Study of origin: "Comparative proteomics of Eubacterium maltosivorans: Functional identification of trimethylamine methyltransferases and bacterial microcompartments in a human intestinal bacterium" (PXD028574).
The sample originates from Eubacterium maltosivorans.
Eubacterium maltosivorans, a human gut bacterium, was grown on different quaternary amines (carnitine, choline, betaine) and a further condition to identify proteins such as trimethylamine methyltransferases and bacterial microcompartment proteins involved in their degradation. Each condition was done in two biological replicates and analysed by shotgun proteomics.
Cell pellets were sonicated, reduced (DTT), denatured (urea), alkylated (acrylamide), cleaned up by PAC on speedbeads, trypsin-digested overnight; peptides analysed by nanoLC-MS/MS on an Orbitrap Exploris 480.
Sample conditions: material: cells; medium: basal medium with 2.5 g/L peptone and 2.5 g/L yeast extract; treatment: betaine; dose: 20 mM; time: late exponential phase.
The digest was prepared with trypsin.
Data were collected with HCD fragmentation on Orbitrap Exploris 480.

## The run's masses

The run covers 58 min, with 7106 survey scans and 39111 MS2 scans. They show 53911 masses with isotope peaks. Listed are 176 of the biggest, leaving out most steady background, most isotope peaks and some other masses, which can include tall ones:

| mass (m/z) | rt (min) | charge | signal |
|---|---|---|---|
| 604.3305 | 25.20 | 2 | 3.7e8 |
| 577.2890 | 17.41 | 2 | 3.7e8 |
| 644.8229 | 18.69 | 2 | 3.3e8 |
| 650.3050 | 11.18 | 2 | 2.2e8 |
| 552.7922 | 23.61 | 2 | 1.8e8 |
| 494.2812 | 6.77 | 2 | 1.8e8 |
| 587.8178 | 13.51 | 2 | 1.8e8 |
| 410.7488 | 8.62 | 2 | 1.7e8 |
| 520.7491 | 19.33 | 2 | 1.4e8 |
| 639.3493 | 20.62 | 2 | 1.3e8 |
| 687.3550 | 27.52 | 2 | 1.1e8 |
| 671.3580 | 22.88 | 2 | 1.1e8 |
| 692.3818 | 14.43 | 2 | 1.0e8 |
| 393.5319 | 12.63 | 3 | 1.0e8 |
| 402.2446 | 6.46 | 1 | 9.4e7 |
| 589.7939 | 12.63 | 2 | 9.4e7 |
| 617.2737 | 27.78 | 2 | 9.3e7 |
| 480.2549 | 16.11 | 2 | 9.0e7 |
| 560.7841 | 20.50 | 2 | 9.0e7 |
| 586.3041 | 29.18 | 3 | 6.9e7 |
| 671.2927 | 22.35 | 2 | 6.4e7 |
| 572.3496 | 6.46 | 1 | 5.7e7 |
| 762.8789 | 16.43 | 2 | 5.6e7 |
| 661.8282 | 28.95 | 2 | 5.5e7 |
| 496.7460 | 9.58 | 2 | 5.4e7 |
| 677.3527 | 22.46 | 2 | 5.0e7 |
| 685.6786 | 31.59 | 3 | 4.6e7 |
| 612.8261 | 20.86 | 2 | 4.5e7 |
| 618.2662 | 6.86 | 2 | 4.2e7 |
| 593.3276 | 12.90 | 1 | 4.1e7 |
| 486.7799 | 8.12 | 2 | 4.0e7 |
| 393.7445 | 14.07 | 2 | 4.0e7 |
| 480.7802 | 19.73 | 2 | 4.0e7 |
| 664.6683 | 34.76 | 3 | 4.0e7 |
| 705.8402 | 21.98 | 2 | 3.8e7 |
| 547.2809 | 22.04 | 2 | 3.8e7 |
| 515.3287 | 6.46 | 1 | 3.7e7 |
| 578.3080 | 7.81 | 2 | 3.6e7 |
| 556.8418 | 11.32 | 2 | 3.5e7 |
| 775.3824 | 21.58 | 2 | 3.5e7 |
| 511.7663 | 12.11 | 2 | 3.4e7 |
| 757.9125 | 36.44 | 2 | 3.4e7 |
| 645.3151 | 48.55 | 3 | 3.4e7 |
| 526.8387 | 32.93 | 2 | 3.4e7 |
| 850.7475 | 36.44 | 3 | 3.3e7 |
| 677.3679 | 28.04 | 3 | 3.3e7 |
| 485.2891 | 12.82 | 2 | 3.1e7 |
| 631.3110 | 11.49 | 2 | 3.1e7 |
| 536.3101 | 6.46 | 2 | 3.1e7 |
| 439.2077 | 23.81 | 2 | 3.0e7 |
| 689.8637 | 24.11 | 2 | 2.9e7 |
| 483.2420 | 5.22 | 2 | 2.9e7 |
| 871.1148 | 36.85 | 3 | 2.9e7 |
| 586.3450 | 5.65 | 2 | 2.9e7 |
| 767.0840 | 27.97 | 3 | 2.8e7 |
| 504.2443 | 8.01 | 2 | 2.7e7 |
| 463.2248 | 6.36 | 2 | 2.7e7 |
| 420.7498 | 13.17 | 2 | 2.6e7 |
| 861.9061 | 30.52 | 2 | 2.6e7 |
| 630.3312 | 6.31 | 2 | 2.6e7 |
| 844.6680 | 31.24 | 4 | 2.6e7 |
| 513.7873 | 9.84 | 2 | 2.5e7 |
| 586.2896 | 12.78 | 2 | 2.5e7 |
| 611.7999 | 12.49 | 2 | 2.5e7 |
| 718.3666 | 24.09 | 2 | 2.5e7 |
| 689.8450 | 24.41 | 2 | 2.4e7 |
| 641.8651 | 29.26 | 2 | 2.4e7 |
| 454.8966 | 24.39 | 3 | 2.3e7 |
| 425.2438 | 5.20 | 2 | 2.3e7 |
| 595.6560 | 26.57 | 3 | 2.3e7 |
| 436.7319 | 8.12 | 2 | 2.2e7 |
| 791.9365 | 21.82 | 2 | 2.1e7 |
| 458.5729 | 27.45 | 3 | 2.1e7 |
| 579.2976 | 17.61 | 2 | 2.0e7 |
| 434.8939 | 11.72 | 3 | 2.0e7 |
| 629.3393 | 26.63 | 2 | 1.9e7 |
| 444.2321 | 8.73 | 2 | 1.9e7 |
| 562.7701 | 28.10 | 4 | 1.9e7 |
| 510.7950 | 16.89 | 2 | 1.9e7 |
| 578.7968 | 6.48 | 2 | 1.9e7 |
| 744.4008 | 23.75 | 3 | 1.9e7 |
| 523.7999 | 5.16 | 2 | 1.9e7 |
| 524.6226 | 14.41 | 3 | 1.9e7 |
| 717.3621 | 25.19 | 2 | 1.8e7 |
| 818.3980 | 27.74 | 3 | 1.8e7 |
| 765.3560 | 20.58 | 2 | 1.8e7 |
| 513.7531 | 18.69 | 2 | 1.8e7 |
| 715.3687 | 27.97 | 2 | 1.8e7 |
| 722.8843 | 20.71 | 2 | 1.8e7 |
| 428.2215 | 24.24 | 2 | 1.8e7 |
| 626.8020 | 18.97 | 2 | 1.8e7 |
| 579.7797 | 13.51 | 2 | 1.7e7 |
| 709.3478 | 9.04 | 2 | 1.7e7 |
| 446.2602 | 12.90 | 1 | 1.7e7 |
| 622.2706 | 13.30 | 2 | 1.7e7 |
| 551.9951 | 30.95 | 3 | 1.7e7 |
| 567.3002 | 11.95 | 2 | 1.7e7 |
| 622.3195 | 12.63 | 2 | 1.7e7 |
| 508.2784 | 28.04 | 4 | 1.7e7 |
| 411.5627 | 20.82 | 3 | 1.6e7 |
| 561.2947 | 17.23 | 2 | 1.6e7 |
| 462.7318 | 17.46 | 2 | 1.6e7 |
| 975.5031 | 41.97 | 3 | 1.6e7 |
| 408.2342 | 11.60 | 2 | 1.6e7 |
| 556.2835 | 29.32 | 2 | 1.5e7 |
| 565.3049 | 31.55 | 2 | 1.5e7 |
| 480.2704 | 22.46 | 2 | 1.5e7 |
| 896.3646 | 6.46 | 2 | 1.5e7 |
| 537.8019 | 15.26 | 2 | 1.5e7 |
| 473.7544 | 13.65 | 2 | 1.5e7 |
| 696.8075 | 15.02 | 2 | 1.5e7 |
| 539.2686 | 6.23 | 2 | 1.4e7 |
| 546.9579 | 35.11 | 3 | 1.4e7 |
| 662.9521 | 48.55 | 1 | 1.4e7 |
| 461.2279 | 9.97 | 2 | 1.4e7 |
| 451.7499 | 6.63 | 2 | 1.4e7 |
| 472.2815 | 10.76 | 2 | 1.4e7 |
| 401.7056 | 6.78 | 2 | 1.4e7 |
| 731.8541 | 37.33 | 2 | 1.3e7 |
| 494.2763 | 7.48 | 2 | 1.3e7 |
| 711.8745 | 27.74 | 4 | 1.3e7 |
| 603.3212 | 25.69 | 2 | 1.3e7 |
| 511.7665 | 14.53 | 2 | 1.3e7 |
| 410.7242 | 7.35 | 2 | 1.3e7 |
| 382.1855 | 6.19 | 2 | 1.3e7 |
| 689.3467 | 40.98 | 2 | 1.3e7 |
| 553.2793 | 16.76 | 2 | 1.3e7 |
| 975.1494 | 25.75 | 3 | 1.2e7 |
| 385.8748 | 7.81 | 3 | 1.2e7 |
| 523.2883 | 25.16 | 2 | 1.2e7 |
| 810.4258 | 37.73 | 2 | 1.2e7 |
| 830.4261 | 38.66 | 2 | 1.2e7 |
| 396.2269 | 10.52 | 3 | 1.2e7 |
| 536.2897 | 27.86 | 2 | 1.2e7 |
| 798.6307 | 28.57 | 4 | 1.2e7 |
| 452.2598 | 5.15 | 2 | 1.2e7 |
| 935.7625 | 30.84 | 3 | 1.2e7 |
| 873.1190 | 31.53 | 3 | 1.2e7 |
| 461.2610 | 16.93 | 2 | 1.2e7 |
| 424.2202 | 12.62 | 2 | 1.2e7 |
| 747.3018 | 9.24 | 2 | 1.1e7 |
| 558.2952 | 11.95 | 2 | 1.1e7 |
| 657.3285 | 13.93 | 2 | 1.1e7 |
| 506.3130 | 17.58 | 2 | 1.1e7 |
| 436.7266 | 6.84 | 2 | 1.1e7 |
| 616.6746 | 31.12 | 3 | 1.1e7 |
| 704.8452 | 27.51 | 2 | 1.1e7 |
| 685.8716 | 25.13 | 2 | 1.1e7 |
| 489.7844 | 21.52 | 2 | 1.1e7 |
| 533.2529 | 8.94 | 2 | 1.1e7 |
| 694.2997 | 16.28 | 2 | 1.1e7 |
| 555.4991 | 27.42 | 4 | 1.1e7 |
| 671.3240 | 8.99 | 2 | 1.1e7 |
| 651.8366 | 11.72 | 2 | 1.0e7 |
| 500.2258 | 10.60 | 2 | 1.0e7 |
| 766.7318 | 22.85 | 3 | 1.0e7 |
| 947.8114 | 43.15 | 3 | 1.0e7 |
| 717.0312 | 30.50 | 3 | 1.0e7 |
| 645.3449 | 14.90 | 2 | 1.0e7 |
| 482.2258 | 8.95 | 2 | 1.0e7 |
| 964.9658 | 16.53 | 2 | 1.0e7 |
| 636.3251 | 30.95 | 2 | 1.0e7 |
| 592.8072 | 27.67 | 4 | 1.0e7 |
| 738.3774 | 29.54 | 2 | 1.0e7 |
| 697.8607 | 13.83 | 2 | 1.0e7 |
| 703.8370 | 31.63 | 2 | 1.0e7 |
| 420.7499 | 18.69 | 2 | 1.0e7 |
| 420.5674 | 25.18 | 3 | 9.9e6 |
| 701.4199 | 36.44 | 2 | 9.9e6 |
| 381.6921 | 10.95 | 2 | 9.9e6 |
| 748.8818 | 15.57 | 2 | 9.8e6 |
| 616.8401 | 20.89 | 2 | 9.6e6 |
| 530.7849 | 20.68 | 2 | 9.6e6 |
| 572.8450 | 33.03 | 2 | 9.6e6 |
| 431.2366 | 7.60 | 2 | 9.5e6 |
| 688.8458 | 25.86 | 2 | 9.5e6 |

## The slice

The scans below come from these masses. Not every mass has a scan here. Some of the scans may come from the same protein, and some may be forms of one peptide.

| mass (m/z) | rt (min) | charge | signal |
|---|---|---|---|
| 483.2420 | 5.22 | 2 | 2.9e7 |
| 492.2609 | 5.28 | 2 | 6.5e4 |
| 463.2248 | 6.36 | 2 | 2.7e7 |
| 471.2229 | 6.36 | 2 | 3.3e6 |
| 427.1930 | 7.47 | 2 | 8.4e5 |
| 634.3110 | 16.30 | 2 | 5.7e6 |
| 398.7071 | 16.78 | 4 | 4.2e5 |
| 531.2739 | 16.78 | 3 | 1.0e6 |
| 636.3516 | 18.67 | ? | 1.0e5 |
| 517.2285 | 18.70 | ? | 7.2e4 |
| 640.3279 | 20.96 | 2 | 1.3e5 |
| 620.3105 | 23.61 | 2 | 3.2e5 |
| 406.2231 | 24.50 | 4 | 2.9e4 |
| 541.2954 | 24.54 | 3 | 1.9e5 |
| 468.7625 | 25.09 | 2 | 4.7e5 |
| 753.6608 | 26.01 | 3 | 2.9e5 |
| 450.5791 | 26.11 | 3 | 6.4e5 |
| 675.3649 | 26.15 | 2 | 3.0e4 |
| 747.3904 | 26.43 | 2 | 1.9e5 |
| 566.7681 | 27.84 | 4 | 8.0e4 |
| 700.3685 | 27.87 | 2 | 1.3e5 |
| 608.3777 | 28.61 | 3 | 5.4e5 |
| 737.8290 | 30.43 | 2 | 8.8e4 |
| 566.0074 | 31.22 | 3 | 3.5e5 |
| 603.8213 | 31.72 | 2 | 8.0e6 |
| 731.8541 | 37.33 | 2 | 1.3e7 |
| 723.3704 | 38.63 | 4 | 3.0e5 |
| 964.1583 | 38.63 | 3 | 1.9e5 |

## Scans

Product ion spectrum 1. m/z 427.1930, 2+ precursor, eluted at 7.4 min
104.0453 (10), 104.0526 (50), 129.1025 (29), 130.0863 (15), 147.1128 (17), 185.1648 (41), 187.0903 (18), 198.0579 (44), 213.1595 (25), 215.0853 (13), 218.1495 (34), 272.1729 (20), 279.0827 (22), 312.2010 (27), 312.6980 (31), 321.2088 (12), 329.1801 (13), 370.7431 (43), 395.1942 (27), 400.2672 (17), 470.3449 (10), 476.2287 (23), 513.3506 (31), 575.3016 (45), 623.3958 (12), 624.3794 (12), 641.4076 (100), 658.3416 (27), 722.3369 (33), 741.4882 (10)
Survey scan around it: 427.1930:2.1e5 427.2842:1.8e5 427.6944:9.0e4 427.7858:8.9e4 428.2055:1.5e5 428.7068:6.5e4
Best candidate: MM(+15.99)VEEAK [high] / M(+15.99)MVEEAK [very low]
The doubt is over which residue is modified.
Identified fragments (first sequence): 104.0526 -> immonium M, 129.1025 -> y1-18, 130.0863 -> y1-17, 147.1128 -> y1, 215.0853 -> b2-64, 218.1495 -> y2, 279.0827 -> b2, 329.1801 -> y3-18, 395.1942 -> parent-64^2+, 575.3016 -> y5, 658.3416 -> y6-64, 722.3369 -> y6

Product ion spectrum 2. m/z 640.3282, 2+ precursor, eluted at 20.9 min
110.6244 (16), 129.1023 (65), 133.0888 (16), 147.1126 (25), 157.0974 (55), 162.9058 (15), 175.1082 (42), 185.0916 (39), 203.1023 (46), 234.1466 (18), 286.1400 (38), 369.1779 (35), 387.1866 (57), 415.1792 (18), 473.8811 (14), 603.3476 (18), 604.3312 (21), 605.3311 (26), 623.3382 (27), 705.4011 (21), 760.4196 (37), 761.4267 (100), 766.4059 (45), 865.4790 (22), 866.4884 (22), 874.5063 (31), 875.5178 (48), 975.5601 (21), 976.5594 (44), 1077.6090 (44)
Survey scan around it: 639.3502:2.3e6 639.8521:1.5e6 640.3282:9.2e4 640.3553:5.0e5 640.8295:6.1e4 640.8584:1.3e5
Best candidate: GVEEVYNTLQK [high]
Identified fragments: 129.1023 -> a2, 147.1126 -> y1, 157.0974 -> b2, 286.1400 -> b3, 387.1866 -> a4, 415.1792 -> b4, 603.3476 -> y5, 766.4059 -> y6, 865.4790 -> y7, 866.4884 -> y7 iso1

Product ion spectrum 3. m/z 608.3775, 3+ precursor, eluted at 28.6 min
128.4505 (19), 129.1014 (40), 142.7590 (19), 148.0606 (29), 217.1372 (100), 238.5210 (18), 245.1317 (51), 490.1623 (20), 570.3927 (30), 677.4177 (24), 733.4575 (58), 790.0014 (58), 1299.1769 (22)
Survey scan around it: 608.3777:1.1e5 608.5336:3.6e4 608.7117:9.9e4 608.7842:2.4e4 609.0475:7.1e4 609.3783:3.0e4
Best candidate: MIIIGEKLNGAIPVVKK [low]
Identified fragments: 129.1014 -> y1-18, 217.1372 -> a2, 245.1317 -> b2, 570.3927 -> y5, 733.4575 -> y14^2+, 790.0014 -> y15^2+

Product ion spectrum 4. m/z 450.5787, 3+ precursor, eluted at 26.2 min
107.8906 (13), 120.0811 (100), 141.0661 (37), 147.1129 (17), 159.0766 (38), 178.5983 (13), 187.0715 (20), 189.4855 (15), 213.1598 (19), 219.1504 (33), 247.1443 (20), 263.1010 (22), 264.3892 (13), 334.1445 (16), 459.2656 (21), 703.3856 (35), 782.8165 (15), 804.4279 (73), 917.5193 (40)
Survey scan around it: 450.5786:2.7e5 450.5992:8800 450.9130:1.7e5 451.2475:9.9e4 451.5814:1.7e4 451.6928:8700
Best candidate: ADFVLTGNWAKK [very high]
Identified fragments: 120.0811 -> immonium F, 147.1129 -> y1, 159.0766 -> a2, 187.0715 -> b2, 213.1598 -> internal-VL, 219.1504 -> internal-FV-28, 247.1443 -> internal-FV, 263.1010 -> internal-DF, 334.1445 -> b3, 459.2656 -> y8^2+, 703.3856 -> y6, 804.4279 -> y7, 917.5193 -> y8

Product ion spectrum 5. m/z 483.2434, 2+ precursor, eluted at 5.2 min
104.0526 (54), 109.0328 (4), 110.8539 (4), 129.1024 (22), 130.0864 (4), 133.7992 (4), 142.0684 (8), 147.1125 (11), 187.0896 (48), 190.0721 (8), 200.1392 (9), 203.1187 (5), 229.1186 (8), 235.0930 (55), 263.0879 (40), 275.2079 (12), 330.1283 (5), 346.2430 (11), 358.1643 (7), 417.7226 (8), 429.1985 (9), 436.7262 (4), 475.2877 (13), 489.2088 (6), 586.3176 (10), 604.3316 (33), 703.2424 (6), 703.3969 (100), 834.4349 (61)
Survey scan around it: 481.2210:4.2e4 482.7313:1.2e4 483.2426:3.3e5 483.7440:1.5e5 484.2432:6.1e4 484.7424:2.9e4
Best candidate: MMVEEAKK [very high]
Identified fragments: 104.0526 -> immonium M, 129.1024 -> y1-18, 130.0864 -> y1-17, 147.1125 -> y1, 200.1392 -> internal-AK, 229.1186 -> internal-VE, 235.0930 -> a2, 263.0879 -> b2, 275.2079 -> y2, 330.1283 -> internal-EEA, 346.2430 -> y3, 417.7226 -> y7^2+, 429.1985 -> internal-VEEA, 475.2877 -> y4, 586.3176 -> y5-18, 604.3316 -> y5, 703.3969 -> y6, 834.4349 -> y7

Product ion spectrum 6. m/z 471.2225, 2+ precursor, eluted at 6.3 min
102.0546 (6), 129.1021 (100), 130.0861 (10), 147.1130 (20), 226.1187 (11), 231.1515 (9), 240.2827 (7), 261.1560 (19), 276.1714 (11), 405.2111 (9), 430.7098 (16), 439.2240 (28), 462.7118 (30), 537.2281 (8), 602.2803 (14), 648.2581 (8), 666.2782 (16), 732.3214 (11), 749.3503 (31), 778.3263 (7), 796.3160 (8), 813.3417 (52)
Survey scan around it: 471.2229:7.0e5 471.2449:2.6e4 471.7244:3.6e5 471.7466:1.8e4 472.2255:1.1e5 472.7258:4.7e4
Best candidate: KFEM(+15.99)ENK [very high]
Identified fragments: 102.0546 -> immonium E, 129.1021 -> y1-18, 130.0861 -> y1-17, 147.1130 -> y1, 261.1560 -> y2, 276.1714 -> b2, 405.2111 -> b3, 439.2240 -> parent-64^2+, 462.7118 -> parent-17^2+, 537.2281 -> y4, 602.2803 -> y5-64, 648.2581 -> y5-18, 666.2782 -> y5, 749.3503 -> y6-64, 796.3160 -> y6-17, 813.3417 -> y6

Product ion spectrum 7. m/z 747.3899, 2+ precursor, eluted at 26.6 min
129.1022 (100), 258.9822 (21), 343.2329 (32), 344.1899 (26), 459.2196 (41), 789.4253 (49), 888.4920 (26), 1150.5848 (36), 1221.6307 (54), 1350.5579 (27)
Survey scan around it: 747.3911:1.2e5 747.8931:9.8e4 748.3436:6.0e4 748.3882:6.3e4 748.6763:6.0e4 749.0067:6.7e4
Best candidate: SGKADFVLTGNWAK [high]
Identified fragments: 129.1022 -> y1-18, 344.1899 -> b4, 459.2196 -> b5, 789.4253 -> y7, 888.4920 -> y8, 1150.5848 -> y10, 1221.6307 -> y11

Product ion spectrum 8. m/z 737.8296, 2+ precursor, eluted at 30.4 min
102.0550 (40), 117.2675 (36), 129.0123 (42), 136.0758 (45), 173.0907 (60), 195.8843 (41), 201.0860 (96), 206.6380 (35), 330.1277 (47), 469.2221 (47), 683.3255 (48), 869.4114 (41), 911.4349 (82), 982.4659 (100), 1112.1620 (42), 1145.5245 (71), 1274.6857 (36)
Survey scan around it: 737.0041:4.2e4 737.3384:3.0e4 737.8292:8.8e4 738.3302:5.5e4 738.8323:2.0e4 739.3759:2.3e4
Best candidate: AEEYADLVDMYR [very high]
Identified fragments: 102.0550 -> immonium E, 136.0758 -> immonium Y, 173.0907 -> a2, 201.0860 -> b2, 330.1277 -> b3, 469.2221 -> y3, 683.3255 -> y5, 911.4349 -> y7, 982.4659 -> y8, 1145.5245 -> y9

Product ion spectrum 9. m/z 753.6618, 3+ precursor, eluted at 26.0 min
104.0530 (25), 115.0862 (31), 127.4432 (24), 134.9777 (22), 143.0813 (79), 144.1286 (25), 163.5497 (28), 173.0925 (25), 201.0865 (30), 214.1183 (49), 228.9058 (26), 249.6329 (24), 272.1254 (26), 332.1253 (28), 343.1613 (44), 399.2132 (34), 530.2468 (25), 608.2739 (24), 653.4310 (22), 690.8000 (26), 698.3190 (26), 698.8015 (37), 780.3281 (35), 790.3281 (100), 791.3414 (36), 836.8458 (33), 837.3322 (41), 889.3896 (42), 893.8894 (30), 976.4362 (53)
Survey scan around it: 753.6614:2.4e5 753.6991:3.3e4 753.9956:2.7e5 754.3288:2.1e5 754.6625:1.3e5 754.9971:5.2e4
Best candidate: AAAEMLNYGGTGM(+15.99)SVMEMSHR [high]
Identified fragments: 104.0530 -> immonium M, 115.0862 -> a2, 143.0813 -> b2, 173.0925 -> internal-AE-28, 201.0865 -> internal-AE, 214.1183 -> b3, 272.1254 -> internal-AAE, 332.1253 -> internal-AEM, 343.1613 -> b4, 399.2132 -> y3, 530.2468 -> y4, 790.3281 -> y6, 836.8458 -> y15^2+, 889.3896 -> y7, 976.4362 -> y8

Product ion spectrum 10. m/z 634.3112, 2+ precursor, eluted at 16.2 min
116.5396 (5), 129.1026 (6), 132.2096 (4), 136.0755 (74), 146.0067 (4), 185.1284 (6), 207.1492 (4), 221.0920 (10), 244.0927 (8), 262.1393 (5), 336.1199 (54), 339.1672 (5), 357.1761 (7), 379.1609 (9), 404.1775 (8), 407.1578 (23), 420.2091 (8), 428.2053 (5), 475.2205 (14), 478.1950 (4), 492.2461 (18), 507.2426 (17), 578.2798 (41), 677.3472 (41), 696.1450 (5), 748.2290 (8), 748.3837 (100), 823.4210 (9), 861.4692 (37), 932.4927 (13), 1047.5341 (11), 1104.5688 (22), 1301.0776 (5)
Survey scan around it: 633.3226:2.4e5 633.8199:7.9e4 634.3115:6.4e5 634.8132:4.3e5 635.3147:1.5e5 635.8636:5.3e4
Best candidate: YGDALAVASSADK [very high]
Identified fragments: 129.1026 -> y1-18, 136.0755 -> immonium Y, 185.1284 -> internal-AL, 221.0920 -> b2, 244.0927 -> internal-GDA, 262.1393 -> y2, 336.1199 -> b3, 357.1761 -> internal-GDAL, 379.1609 -> a4, 407.1578 -> b4, 420.2091 -> y4, 507.2426 -> y5, 578.2798 -> y6, 677.3472 -> y7, 748.3837 -> y8, 861.4692 -> y9, 1047.5341 -> y11

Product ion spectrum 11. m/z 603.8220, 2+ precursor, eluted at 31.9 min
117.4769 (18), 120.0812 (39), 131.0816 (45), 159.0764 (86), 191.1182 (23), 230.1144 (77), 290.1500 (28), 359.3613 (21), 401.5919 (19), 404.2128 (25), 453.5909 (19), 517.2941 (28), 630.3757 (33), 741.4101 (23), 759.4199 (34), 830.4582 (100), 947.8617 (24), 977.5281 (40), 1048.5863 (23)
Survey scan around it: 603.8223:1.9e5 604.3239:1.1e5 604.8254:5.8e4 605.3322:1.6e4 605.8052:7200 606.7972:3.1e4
Best candidate: SAAFAEILADAK [very high]
Identified fragments: 120.0812 -> immonium F, 131.0816 -> a2, 159.0764 -> b2, 230.1144 -> b3, 290.1500 -> internal-AAF, 404.2128 -> y4, 517.2941 -> y5, 630.3757 -> y6, 741.4101 -> y7-18, 759.4199 -> y7, 830.4582 -> y8, 977.5281 -> y9, 1048.5863 -> y10

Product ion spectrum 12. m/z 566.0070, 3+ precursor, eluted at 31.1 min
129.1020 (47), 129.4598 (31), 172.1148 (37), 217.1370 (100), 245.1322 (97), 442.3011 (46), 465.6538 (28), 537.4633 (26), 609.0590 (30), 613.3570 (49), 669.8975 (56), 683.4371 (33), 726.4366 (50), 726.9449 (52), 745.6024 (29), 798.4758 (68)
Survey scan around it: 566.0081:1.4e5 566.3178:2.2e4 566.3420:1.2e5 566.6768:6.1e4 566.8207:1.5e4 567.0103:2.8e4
Best candidate: MIIIGEKLN(+0.98)GAIPVVK [high]
Identified fragments: 129.1020 -> y1-18, 217.1370 -> a2, 245.1322 -> b2, 442.3011 -> y4, 613.3570 -> y12^2+, 669.8975 -> y13^2+, 683.4371 -> y7, 726.4366 -> y14^2+, 726.9449 -> y14^2+ iso1, 798.4758 -> y8

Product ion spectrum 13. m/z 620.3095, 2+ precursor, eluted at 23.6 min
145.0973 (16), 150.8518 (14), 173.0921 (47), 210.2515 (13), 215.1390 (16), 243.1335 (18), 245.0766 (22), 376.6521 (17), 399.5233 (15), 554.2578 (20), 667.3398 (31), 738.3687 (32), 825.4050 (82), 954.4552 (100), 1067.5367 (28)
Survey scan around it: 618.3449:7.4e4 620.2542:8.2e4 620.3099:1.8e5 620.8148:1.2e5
Best candidate: TAIESAIDTYR [high]
Identified fragments: 145.0973 -> a2, 173.0921 -> b2, 215.1390 -> internal-IE-28, 243.1335 -> internal-IE, 554.2578 -> y4, 667.3398 -> y5, 825.4050 -> y7, 954.4552 -> y8, 1067.5367 -> y9

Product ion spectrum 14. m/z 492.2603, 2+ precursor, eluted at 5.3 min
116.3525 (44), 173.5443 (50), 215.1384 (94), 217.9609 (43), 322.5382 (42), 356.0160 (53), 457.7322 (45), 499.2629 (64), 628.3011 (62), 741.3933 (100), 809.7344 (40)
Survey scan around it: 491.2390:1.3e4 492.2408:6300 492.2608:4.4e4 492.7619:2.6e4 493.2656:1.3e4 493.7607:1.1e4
Best candidate: EILESHGAK [moderate]
Identified fragments: 215.1384 -> a2, 499.2629 -> y5, 628.3011 -> y6, 741.3933 -> y7

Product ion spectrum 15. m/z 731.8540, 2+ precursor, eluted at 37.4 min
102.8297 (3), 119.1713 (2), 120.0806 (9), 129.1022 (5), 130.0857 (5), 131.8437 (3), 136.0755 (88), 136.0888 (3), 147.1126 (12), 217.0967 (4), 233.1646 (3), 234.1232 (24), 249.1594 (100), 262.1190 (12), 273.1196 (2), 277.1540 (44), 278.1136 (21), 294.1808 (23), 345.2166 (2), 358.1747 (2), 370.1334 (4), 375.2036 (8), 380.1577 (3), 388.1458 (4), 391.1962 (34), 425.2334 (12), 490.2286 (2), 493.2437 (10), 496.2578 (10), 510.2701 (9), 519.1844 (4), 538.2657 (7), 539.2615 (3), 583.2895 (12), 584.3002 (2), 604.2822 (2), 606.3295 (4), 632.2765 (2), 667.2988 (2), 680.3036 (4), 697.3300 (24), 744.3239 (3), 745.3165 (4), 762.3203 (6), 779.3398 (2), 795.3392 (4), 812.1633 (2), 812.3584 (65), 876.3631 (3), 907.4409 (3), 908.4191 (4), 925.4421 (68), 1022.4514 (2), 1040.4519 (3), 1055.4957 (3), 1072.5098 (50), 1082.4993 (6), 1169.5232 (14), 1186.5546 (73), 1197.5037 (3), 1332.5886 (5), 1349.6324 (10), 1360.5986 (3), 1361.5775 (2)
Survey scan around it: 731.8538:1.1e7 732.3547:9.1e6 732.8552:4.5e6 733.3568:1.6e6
Best candidate: LYNFLDNSAMFK [very high]
Identified fragments: 120.0806 -> immonium F, 129.1022 -> y1-18, 130.0857 -> y1-17, 136.0755 -> immonium Y, 147.1126 -> y1, 234.1232 -> internal-NF-28, 249.1594 -> a2, 262.1190 -> internal-NF, 273.1196 -> internal-NSA, 277.1540 -> b2, 278.1136 -> internal-YN, 294.1808 -> y2, 375.2036 -> internal-NFL, 388.1458 -> internal-DNSA, 391.1962 -> b3, 490.2286 -> internal-NFLD, 496.2578 -> y4, 510.2701 -> a4, 538.2657 -> b4, 583.2895 -> y5, 680.3036 -> y6-17, 697.3300 -> y6, 795.3392 -> y7-17, 812.3584 -> y7, 908.4191 -> y8-17, 925.4421 -> y8, 1072.5098 -> y9, 1169.5232 -> b10, 1186.5546 -> y10, 1332.5886 -> y11-17

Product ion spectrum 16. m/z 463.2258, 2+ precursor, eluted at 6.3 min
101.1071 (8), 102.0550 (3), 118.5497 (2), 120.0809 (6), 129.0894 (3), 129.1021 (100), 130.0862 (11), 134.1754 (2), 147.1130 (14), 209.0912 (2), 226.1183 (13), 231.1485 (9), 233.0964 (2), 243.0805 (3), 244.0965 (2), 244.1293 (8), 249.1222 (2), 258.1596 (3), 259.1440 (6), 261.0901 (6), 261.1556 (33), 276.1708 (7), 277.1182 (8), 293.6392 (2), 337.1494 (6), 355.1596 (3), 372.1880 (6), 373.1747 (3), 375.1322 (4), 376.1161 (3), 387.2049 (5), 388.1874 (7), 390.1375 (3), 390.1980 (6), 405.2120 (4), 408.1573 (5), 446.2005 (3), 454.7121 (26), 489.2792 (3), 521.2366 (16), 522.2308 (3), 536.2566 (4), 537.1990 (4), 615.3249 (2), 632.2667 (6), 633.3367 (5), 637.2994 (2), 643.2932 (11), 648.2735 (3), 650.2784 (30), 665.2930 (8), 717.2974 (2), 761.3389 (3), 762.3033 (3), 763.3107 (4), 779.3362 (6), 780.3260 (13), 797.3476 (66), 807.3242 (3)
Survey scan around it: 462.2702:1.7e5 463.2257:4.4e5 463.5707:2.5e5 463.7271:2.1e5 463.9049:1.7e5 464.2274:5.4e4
Compared with scan 6, the neutral mass is about 15.99 Da lighter. Recurring here: that scan's b2, b3, y1 and y2. Shifted by that mass: scan 6's y4 to 521.2366, y5 to 650.2784, y6 to 797.3476.
Best candidate: KFEMENK [very high]
Identified fragments: 101.1071 -> a1, 102.0550 -> immonium E, 120.0809 -> immonium F, 129.1021 -> y1-18, 130.0862 -> y1-17, 147.1130 -> y1, 233.0964 -> internal-EM-28, 243.0805 -> internal-EM-18, 244.1293 -> y2-17, 249.1222 -> internal-FE-28, 258.1596 -> b2-18, 259.1440 -> b2-17, 261.0901 -> internal-EM, 261.1556 -> y2, 276.1708 -> b2, 277.1182 -> internal-FE, 372.1880 -> y3-18, 373.1747 -> y3-17, 375.1322 -> internal-MEN, 387.2049 -> b3-18, 388.1874 -> b3-17, 390.1980 -> y3, 405.2120 -> b3, 408.1573 -> internal-FEM, 454.7121 -> parent-17^2+, 521.2366 -> y4, 536.2566 -> b4, 537.1990 -> internal-FEME, 632.2667 -> y5-18, 637.2994 -> a5, 648.2735 -> b5-17, 650.2784 -> y5, 665.2930 -> b5, 762.3033 -> b6-17, 779.3362 -> b6, 780.3260 -> y6-17, 797.3476 -> y6

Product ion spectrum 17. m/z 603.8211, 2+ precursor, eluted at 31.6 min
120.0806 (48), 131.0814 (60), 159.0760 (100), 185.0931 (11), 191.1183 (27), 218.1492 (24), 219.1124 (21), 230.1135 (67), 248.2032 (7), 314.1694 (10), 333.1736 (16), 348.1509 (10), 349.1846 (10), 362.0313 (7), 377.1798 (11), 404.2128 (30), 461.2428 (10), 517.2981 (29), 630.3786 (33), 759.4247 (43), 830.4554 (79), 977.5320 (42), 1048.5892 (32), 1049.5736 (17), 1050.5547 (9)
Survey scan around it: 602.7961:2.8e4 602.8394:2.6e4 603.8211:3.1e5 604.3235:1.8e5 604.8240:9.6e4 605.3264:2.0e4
The same precursor as scan 11 and at about the same time. The peaks in common include scan 11's b2, b3, y4, y5, y6, y7, y8 and y9.
Best candidate: SAAFAEILADAK [very high]
Identified fragments: 120.0806 -> immonium F, 131.0814 -> a2, 159.0760 -> b2, 191.1183 -> internal-AF-28, 218.1492 -> y2, 219.1124 -> internal-AF, 230.1135 -> b3, 314.1694 -> internal-AEI, 333.1736 -> y3, 349.1846 -> a4, 377.1798 -> b4, 404.2128 -> y4, 517.2981 -> y5, 630.3786 -> y6, 759.4247 -> y7, 830.4554 -> y8, 977.5320 -> y9

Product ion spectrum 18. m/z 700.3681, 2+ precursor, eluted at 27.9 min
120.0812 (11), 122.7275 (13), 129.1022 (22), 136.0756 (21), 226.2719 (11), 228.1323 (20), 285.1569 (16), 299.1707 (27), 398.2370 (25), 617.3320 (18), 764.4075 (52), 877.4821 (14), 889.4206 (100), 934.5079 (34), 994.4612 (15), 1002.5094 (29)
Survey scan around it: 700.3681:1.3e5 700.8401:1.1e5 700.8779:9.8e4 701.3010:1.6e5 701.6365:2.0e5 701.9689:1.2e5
Best candidate: INAVIPYYGYAR [high]
Identified fragments: 136.0756 -> immonium Y, 228.1323 -> b2, 285.1569 -> internal-NAV, 299.1707 -> b3, 398.2370 -> b4, 889.4206 -> y7, 934.5079 -> b8, 1002.5094 -> y8

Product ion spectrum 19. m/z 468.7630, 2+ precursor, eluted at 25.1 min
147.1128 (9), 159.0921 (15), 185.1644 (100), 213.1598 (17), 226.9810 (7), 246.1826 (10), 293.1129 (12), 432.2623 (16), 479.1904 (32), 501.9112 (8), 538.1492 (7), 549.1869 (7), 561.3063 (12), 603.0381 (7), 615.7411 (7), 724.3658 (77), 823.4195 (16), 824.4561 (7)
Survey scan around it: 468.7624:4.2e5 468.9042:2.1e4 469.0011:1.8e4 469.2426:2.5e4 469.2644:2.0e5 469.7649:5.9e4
Best candidate: LVYEWVK [very high]
Identified fragments: 147.1128 -> y1, 159.0921 -> immonium W, 185.1644 -> a2, 213.1598 -> b2, 246.1826 -> y2, 293.1129 -> internal-YE, 432.2623 -> y3, 479.1904 -> internal-YEW, 561.3063 -> y4, 724.3658 -> y5, 823.4195 -> y6

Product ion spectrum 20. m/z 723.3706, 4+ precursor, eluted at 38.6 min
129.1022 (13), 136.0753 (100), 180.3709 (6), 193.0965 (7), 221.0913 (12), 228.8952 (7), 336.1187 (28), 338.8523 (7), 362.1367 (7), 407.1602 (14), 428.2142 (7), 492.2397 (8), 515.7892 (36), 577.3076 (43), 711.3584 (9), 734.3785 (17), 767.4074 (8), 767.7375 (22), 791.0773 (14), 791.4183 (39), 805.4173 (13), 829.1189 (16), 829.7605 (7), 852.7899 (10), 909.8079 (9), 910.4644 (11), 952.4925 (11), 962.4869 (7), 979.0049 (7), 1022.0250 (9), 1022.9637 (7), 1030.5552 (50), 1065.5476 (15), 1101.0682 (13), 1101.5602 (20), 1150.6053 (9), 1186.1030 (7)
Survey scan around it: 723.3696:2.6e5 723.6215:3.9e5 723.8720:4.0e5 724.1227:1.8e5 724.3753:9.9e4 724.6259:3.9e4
Compared with scan 10, the neutral mass is about 1622.85 Da heavier. Recurring here: that scan's b2, b3 and b4.
Best candidate: YGDALAVASSADKTFSYIPKLDPASFR [high]
Identified fragments: 136.0753 -> immonium Y, 193.0965 -> a2, 221.0913 -> b2, 336.1187 -> b3, 407.1602 -> b4, 515.7892 -> y9^2+, 577.3076 -> y5, 734.3785 -> y20^3+, 767.4074 -> y21^3+, 767.7375 -> y21^3+ iso1, 791.0773 -> y22^3+, 805.4173 -> y7, 909.8079 -> y26^3+, 1022.0250 -> y18^2+, 1030.5552 -> y9, 1065.5476 -> y19^2+, 1101.0682 -> y20^2+, 1101.5602 -> y20^2+ iso1, 1150.6053 -> y21^2+, 1186.1030 -> y22^2+

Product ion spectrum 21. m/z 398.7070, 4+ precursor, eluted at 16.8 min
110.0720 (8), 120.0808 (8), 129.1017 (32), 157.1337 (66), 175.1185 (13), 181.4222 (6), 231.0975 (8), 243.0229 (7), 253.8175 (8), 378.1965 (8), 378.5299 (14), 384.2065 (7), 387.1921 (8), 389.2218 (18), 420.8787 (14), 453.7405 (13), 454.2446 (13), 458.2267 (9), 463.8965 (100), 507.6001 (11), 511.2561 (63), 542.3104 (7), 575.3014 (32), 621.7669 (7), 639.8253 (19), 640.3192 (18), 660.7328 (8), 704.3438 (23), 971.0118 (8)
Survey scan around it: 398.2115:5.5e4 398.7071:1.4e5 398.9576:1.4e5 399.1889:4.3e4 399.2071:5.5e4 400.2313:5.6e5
Best candidate: AIEEKDEAFIRDR [very high]
Identified fragments: 120.0808 -> immonium F, 157.1337 -> a2, 175.1185 -> y1, 389.2218 -> y6^2+, 453.7405 -> y7^2+, 454.2446 -> y7^2+ iso1, 507.6001 -> y12^3+, 511.2561 -> y8^2+, 542.3104 -> y4-17, 575.3014 -> y9^2+, 639.8253 -> y10^2+, 704.3438 -> y11^2+

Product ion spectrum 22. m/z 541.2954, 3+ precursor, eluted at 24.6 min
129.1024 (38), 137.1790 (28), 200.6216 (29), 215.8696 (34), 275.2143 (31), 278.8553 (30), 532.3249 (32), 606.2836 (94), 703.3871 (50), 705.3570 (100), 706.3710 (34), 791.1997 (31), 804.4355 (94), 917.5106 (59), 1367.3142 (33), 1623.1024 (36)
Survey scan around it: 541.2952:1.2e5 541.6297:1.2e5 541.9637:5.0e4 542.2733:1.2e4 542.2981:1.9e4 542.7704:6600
Against scan 4, the neutral mass is about 272.15 Da heavier. Recurring here: scan 4's y6, y7 and y8. Moved by the same mass: that scan's b3 to 606.2836 (b6 here).
Best candidate: SGKADFVLTGNWAKK [high]
Identified fragments: 129.1024 -> y1-18, 532.3249 -> y4, 606.2836 -> b6, 703.3871 -> y6, 705.3570 -> b7, 804.4355 -> y7, 917.5106 -> y8

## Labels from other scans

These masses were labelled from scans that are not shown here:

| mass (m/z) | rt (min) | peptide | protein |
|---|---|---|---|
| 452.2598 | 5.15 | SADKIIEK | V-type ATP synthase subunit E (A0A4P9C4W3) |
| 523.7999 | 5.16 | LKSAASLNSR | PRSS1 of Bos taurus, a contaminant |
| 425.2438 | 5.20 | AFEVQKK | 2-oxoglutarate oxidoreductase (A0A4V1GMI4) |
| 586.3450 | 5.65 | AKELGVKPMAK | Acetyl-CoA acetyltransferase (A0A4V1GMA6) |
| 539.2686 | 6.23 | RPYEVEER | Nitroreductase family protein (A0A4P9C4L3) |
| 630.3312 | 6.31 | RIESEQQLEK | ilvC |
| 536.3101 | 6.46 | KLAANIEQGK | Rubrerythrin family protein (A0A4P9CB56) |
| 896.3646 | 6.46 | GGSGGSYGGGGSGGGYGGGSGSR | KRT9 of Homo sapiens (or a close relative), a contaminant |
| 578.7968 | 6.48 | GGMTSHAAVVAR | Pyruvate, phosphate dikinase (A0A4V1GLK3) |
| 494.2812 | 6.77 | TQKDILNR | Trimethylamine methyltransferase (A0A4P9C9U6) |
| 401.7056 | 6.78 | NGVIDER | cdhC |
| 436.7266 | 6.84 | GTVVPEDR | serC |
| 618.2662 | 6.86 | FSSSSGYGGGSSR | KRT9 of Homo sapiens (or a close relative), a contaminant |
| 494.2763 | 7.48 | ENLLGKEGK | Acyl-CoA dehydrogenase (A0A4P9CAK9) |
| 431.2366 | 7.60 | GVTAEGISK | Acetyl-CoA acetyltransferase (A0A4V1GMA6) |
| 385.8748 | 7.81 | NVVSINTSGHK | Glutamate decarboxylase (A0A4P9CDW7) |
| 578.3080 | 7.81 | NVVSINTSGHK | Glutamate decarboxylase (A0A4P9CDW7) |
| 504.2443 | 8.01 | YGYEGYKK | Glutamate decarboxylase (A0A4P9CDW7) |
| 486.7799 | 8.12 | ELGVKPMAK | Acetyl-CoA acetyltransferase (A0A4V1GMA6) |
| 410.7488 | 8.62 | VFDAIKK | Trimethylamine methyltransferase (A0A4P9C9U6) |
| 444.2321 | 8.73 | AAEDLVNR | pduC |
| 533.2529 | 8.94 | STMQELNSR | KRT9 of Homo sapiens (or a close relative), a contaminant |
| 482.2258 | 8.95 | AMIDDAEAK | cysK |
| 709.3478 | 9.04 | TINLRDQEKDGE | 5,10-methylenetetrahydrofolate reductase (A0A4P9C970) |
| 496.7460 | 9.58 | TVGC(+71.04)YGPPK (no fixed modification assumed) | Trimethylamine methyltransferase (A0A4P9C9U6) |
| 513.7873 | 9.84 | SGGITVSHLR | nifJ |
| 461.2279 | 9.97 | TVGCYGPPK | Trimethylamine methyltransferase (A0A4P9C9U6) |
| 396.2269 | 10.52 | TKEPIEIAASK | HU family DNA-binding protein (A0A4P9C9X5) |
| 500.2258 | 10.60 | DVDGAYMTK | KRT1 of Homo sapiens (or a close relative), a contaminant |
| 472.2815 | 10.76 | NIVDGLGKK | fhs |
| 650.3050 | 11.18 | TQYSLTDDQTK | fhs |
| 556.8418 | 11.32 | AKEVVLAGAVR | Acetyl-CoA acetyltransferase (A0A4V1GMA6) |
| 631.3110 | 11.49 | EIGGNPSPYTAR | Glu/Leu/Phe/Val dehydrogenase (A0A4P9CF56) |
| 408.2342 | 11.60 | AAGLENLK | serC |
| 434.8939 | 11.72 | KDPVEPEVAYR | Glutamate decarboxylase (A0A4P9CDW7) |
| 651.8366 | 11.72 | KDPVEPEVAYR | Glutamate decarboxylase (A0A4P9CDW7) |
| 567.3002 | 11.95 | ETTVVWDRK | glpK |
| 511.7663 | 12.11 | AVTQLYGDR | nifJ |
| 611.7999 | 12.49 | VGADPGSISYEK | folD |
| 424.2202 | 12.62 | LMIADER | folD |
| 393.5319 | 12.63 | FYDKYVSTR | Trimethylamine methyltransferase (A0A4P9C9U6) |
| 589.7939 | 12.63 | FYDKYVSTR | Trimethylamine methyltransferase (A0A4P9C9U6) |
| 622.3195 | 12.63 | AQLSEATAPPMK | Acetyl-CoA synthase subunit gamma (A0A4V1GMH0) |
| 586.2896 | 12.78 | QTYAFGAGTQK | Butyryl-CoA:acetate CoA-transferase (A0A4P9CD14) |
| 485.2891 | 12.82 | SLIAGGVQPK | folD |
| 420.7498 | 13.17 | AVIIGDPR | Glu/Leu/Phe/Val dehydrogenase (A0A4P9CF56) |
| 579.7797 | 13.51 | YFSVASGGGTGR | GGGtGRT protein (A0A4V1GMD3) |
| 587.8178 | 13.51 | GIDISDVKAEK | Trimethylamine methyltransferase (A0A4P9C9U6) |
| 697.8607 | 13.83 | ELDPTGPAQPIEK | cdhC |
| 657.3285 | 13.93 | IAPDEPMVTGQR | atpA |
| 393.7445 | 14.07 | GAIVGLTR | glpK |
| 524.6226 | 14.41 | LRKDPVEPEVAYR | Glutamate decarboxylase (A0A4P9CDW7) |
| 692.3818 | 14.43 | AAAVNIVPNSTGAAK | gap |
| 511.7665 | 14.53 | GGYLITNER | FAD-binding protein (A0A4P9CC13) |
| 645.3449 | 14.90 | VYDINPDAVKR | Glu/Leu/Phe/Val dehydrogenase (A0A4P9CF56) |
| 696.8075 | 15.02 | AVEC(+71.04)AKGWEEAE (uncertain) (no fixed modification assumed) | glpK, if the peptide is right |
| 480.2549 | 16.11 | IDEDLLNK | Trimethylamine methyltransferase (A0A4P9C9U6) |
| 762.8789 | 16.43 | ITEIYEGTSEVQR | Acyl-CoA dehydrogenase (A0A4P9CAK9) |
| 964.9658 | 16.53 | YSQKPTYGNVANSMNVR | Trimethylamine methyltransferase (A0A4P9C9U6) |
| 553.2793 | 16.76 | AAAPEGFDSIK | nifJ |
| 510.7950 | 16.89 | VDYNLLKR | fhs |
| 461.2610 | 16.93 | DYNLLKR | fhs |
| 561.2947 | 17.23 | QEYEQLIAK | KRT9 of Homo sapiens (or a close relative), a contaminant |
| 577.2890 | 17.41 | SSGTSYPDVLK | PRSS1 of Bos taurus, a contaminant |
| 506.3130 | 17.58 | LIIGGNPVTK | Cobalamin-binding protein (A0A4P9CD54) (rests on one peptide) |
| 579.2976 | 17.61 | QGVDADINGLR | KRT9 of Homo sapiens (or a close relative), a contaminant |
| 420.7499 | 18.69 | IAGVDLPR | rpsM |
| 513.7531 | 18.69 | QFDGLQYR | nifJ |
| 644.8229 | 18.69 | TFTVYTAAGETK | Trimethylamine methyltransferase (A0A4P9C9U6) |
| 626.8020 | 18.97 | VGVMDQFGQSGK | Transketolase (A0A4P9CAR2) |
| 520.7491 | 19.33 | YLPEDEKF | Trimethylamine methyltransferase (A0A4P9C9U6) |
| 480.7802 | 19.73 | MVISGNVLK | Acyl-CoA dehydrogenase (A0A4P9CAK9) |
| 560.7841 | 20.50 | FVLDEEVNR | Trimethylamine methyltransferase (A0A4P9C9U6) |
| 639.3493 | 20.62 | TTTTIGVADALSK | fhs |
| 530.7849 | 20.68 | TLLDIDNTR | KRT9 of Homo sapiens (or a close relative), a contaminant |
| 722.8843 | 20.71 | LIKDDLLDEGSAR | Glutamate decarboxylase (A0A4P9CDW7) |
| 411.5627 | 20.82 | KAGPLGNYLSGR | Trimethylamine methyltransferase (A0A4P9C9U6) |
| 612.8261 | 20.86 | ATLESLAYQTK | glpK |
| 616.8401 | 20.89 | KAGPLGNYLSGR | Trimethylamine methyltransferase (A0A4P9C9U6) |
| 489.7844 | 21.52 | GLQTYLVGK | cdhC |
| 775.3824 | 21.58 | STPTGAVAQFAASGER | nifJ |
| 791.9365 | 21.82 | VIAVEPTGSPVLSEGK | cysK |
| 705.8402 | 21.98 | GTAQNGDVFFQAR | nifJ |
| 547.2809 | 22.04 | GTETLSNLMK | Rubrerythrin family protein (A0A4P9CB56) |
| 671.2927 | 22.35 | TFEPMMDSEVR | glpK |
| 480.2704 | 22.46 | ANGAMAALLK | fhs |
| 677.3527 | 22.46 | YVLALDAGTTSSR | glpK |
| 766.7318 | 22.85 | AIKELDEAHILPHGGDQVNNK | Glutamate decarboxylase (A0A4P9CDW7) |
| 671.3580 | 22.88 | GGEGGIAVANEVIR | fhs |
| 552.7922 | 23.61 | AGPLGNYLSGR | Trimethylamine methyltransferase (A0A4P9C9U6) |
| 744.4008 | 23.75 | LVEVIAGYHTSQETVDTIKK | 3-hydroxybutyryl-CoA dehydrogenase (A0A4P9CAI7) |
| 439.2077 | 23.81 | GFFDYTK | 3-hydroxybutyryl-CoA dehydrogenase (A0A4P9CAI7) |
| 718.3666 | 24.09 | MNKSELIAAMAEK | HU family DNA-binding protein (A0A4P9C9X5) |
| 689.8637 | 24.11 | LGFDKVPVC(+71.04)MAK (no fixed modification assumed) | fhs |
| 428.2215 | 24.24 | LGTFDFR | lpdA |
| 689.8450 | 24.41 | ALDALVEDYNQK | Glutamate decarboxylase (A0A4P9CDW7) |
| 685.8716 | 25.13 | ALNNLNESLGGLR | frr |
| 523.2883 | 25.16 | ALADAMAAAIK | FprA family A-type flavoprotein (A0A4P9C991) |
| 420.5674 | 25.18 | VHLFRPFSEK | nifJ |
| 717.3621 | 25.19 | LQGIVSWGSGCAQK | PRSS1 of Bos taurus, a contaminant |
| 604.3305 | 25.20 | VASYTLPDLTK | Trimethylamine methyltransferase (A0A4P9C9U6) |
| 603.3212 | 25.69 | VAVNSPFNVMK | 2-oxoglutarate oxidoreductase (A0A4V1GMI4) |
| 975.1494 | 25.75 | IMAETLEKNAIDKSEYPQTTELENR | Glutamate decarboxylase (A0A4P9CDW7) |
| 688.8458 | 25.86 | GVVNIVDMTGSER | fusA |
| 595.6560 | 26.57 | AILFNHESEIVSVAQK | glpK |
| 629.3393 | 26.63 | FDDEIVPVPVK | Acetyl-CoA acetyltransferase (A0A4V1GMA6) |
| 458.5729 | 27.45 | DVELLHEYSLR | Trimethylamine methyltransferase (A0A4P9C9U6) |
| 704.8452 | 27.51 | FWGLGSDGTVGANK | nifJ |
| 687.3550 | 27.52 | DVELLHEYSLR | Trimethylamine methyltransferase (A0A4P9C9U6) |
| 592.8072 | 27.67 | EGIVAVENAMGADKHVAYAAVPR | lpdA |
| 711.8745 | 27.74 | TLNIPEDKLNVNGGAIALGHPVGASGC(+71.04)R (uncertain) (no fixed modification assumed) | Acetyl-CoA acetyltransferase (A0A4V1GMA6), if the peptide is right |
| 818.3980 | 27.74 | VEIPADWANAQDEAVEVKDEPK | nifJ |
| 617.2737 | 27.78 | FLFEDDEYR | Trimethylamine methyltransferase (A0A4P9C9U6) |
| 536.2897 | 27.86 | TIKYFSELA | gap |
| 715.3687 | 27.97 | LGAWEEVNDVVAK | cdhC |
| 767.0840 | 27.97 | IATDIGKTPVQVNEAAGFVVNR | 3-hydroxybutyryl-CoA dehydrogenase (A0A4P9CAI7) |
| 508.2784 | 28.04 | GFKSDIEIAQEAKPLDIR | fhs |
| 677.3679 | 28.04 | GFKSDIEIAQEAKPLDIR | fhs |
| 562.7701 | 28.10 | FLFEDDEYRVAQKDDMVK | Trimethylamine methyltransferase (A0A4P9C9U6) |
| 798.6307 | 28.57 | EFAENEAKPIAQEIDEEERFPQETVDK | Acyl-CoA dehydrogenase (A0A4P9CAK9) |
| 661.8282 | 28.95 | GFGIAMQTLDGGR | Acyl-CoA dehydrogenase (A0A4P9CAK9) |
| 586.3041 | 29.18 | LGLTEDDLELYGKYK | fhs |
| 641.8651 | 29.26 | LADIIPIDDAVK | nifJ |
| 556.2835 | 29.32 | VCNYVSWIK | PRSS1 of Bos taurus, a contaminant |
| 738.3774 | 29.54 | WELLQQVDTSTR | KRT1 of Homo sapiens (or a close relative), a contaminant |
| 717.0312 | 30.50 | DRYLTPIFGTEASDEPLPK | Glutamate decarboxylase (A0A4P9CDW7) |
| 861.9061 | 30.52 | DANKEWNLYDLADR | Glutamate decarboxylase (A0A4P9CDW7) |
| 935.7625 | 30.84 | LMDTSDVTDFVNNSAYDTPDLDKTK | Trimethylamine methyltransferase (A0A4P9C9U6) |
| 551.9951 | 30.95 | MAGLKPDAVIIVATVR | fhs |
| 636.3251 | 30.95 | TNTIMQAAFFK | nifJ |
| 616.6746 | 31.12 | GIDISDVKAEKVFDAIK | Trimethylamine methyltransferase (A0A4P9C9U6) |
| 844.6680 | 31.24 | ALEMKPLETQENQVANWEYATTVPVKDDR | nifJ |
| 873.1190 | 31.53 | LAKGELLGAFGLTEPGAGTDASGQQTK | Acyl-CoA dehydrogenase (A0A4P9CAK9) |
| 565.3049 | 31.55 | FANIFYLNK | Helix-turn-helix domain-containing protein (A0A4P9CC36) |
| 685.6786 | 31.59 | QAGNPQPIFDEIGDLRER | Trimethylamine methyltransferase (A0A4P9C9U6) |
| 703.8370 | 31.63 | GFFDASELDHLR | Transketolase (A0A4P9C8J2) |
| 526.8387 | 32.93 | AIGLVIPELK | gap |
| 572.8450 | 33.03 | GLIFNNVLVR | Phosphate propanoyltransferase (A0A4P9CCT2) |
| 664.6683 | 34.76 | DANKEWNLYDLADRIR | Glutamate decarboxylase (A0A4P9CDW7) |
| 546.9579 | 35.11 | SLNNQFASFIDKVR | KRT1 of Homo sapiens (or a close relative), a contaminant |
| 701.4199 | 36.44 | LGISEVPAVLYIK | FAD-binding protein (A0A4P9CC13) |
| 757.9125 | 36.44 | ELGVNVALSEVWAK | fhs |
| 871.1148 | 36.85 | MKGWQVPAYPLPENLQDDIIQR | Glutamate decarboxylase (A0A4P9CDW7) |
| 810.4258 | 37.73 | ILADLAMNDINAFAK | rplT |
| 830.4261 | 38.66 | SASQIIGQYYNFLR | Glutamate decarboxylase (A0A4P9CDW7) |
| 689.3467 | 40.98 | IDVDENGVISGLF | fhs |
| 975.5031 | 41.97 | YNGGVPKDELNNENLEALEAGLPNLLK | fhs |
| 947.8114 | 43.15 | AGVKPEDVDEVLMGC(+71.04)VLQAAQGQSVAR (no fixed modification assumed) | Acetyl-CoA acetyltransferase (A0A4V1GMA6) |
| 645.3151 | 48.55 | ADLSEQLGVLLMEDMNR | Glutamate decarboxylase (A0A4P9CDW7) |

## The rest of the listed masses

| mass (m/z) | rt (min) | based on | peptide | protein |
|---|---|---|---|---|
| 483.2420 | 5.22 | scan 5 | MMVEEAKK | Methyltetrahydrofolate cobalamin methyltransferase (A0A4P9C8U9) |
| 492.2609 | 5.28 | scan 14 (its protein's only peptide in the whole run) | EILESHGAK (uncertain) | ligA, if the peptide is right (rests on one peptide) |
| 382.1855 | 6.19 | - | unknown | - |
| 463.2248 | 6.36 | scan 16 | KFEMENK | serC |
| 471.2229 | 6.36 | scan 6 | KFEM(+15.99)ENK | serC |
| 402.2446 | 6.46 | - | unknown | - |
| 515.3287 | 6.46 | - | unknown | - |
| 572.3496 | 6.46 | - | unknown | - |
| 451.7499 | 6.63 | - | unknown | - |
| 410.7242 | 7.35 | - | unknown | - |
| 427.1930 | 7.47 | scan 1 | MM(+15.99)VEEAK (site uncertain) | Methyltetrahydrofolate cobalamin methyltransferase (A0A4P9C8U9) |
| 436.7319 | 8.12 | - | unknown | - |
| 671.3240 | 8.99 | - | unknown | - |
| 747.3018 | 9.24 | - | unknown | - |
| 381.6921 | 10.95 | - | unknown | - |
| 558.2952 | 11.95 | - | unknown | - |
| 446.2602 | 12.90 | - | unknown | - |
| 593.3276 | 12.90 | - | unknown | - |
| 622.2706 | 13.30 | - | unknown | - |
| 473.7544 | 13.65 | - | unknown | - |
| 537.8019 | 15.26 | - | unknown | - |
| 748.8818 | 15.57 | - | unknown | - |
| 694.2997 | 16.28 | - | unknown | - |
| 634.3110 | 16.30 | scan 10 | YGDALAVASSADK | serC |
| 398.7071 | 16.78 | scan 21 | AIEEKDEAFIRDR | Methyltetrahydrofolate cobalamin methyltransferase (A0A4P9C8U9) |
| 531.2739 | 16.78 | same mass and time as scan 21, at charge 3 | AIEEKDEAFIRDR | Methyltetrahydrofolate cobalamin methyltransferase (A0A4P9C8U9) |
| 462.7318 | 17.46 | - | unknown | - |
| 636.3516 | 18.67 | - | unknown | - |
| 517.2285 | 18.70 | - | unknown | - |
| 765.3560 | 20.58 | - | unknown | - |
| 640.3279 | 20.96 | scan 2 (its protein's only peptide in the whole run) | GVEEVYNTLQK | Methylmalonyl-CoA mutase (A0A4P9CB54) (rests on one peptide) |
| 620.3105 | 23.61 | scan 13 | TAIESAIDTYR | gatA |
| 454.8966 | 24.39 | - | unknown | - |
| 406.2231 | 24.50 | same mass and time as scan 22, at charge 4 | SGKADFVLTGNWAKK | serC |
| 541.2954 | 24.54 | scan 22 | SGKADFVLTGNWAKK | serC |
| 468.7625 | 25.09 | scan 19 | LVYEWVK | serC |
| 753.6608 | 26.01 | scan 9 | AAAEMLNYGGTGM(+15.99)SVMEMSHR | serC |
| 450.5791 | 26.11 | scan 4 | ADFVLTGNWAKK | serC |
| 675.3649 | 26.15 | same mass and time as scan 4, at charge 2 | ADFVLTGNWAKK | serC |
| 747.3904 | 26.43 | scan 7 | SGKADFVLTGNWAK | serC |
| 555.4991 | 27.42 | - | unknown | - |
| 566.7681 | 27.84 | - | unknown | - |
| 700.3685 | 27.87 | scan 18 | INAVIPYYGYAR | prs |
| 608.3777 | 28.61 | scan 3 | MIIIGEKLNGAIPVVKK (uncertain) | Methyltetrahydrofolate cobalamin methyltransferase (A0A4P9C8U9), if the peptide is right |
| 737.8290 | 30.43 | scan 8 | AEEYADLVDMYR | gatA |
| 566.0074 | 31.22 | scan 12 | MIIIGEKLN(+0.98)GAIPVVK | Methyltetrahydrofolate cobalamin methyltransferase (A0A4P9C8U9) |
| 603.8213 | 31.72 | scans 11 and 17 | SAAFAEILADAK | serC |
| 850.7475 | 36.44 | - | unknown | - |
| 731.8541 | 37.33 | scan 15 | LYNFLDNSAMFK | serC |
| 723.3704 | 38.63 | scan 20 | YGDALAVASSADKTFSYIPKLDPASFR | serC |
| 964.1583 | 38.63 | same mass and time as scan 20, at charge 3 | YGDALAVASSADKTFSYIPKLDPASFR | serC |
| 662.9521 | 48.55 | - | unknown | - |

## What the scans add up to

- Scans 1, 5, 12 and 21: 4 peptides of Methyltetrahydrofolate cobalamin methyltransferase (CPZ25_011950, A0A4P9C8U9). These scans cover residues 1-16, 18-30 and 144-151 of its 271 residues. Scan 3 may belong here too.
- Scans 4, 6, 7, 9, 10, 11, 15, 16, 17, 19, 20 and 22: 10 peptides of Phosphoserine aminotransferase (serC, A0A4P9CB50). These scans cover residues 22-54, 91-105, 113-139, 251-257, 276-287 and 356-362 of its 362 residues.
- Scans 8 and 13: 2 peptides of Glutamyl-tRNA(Gln) amidotransferase subunit A (gatA, A0A4P9CEA7). These scans cover residues 278-288 and 333-344 of its 487 residues.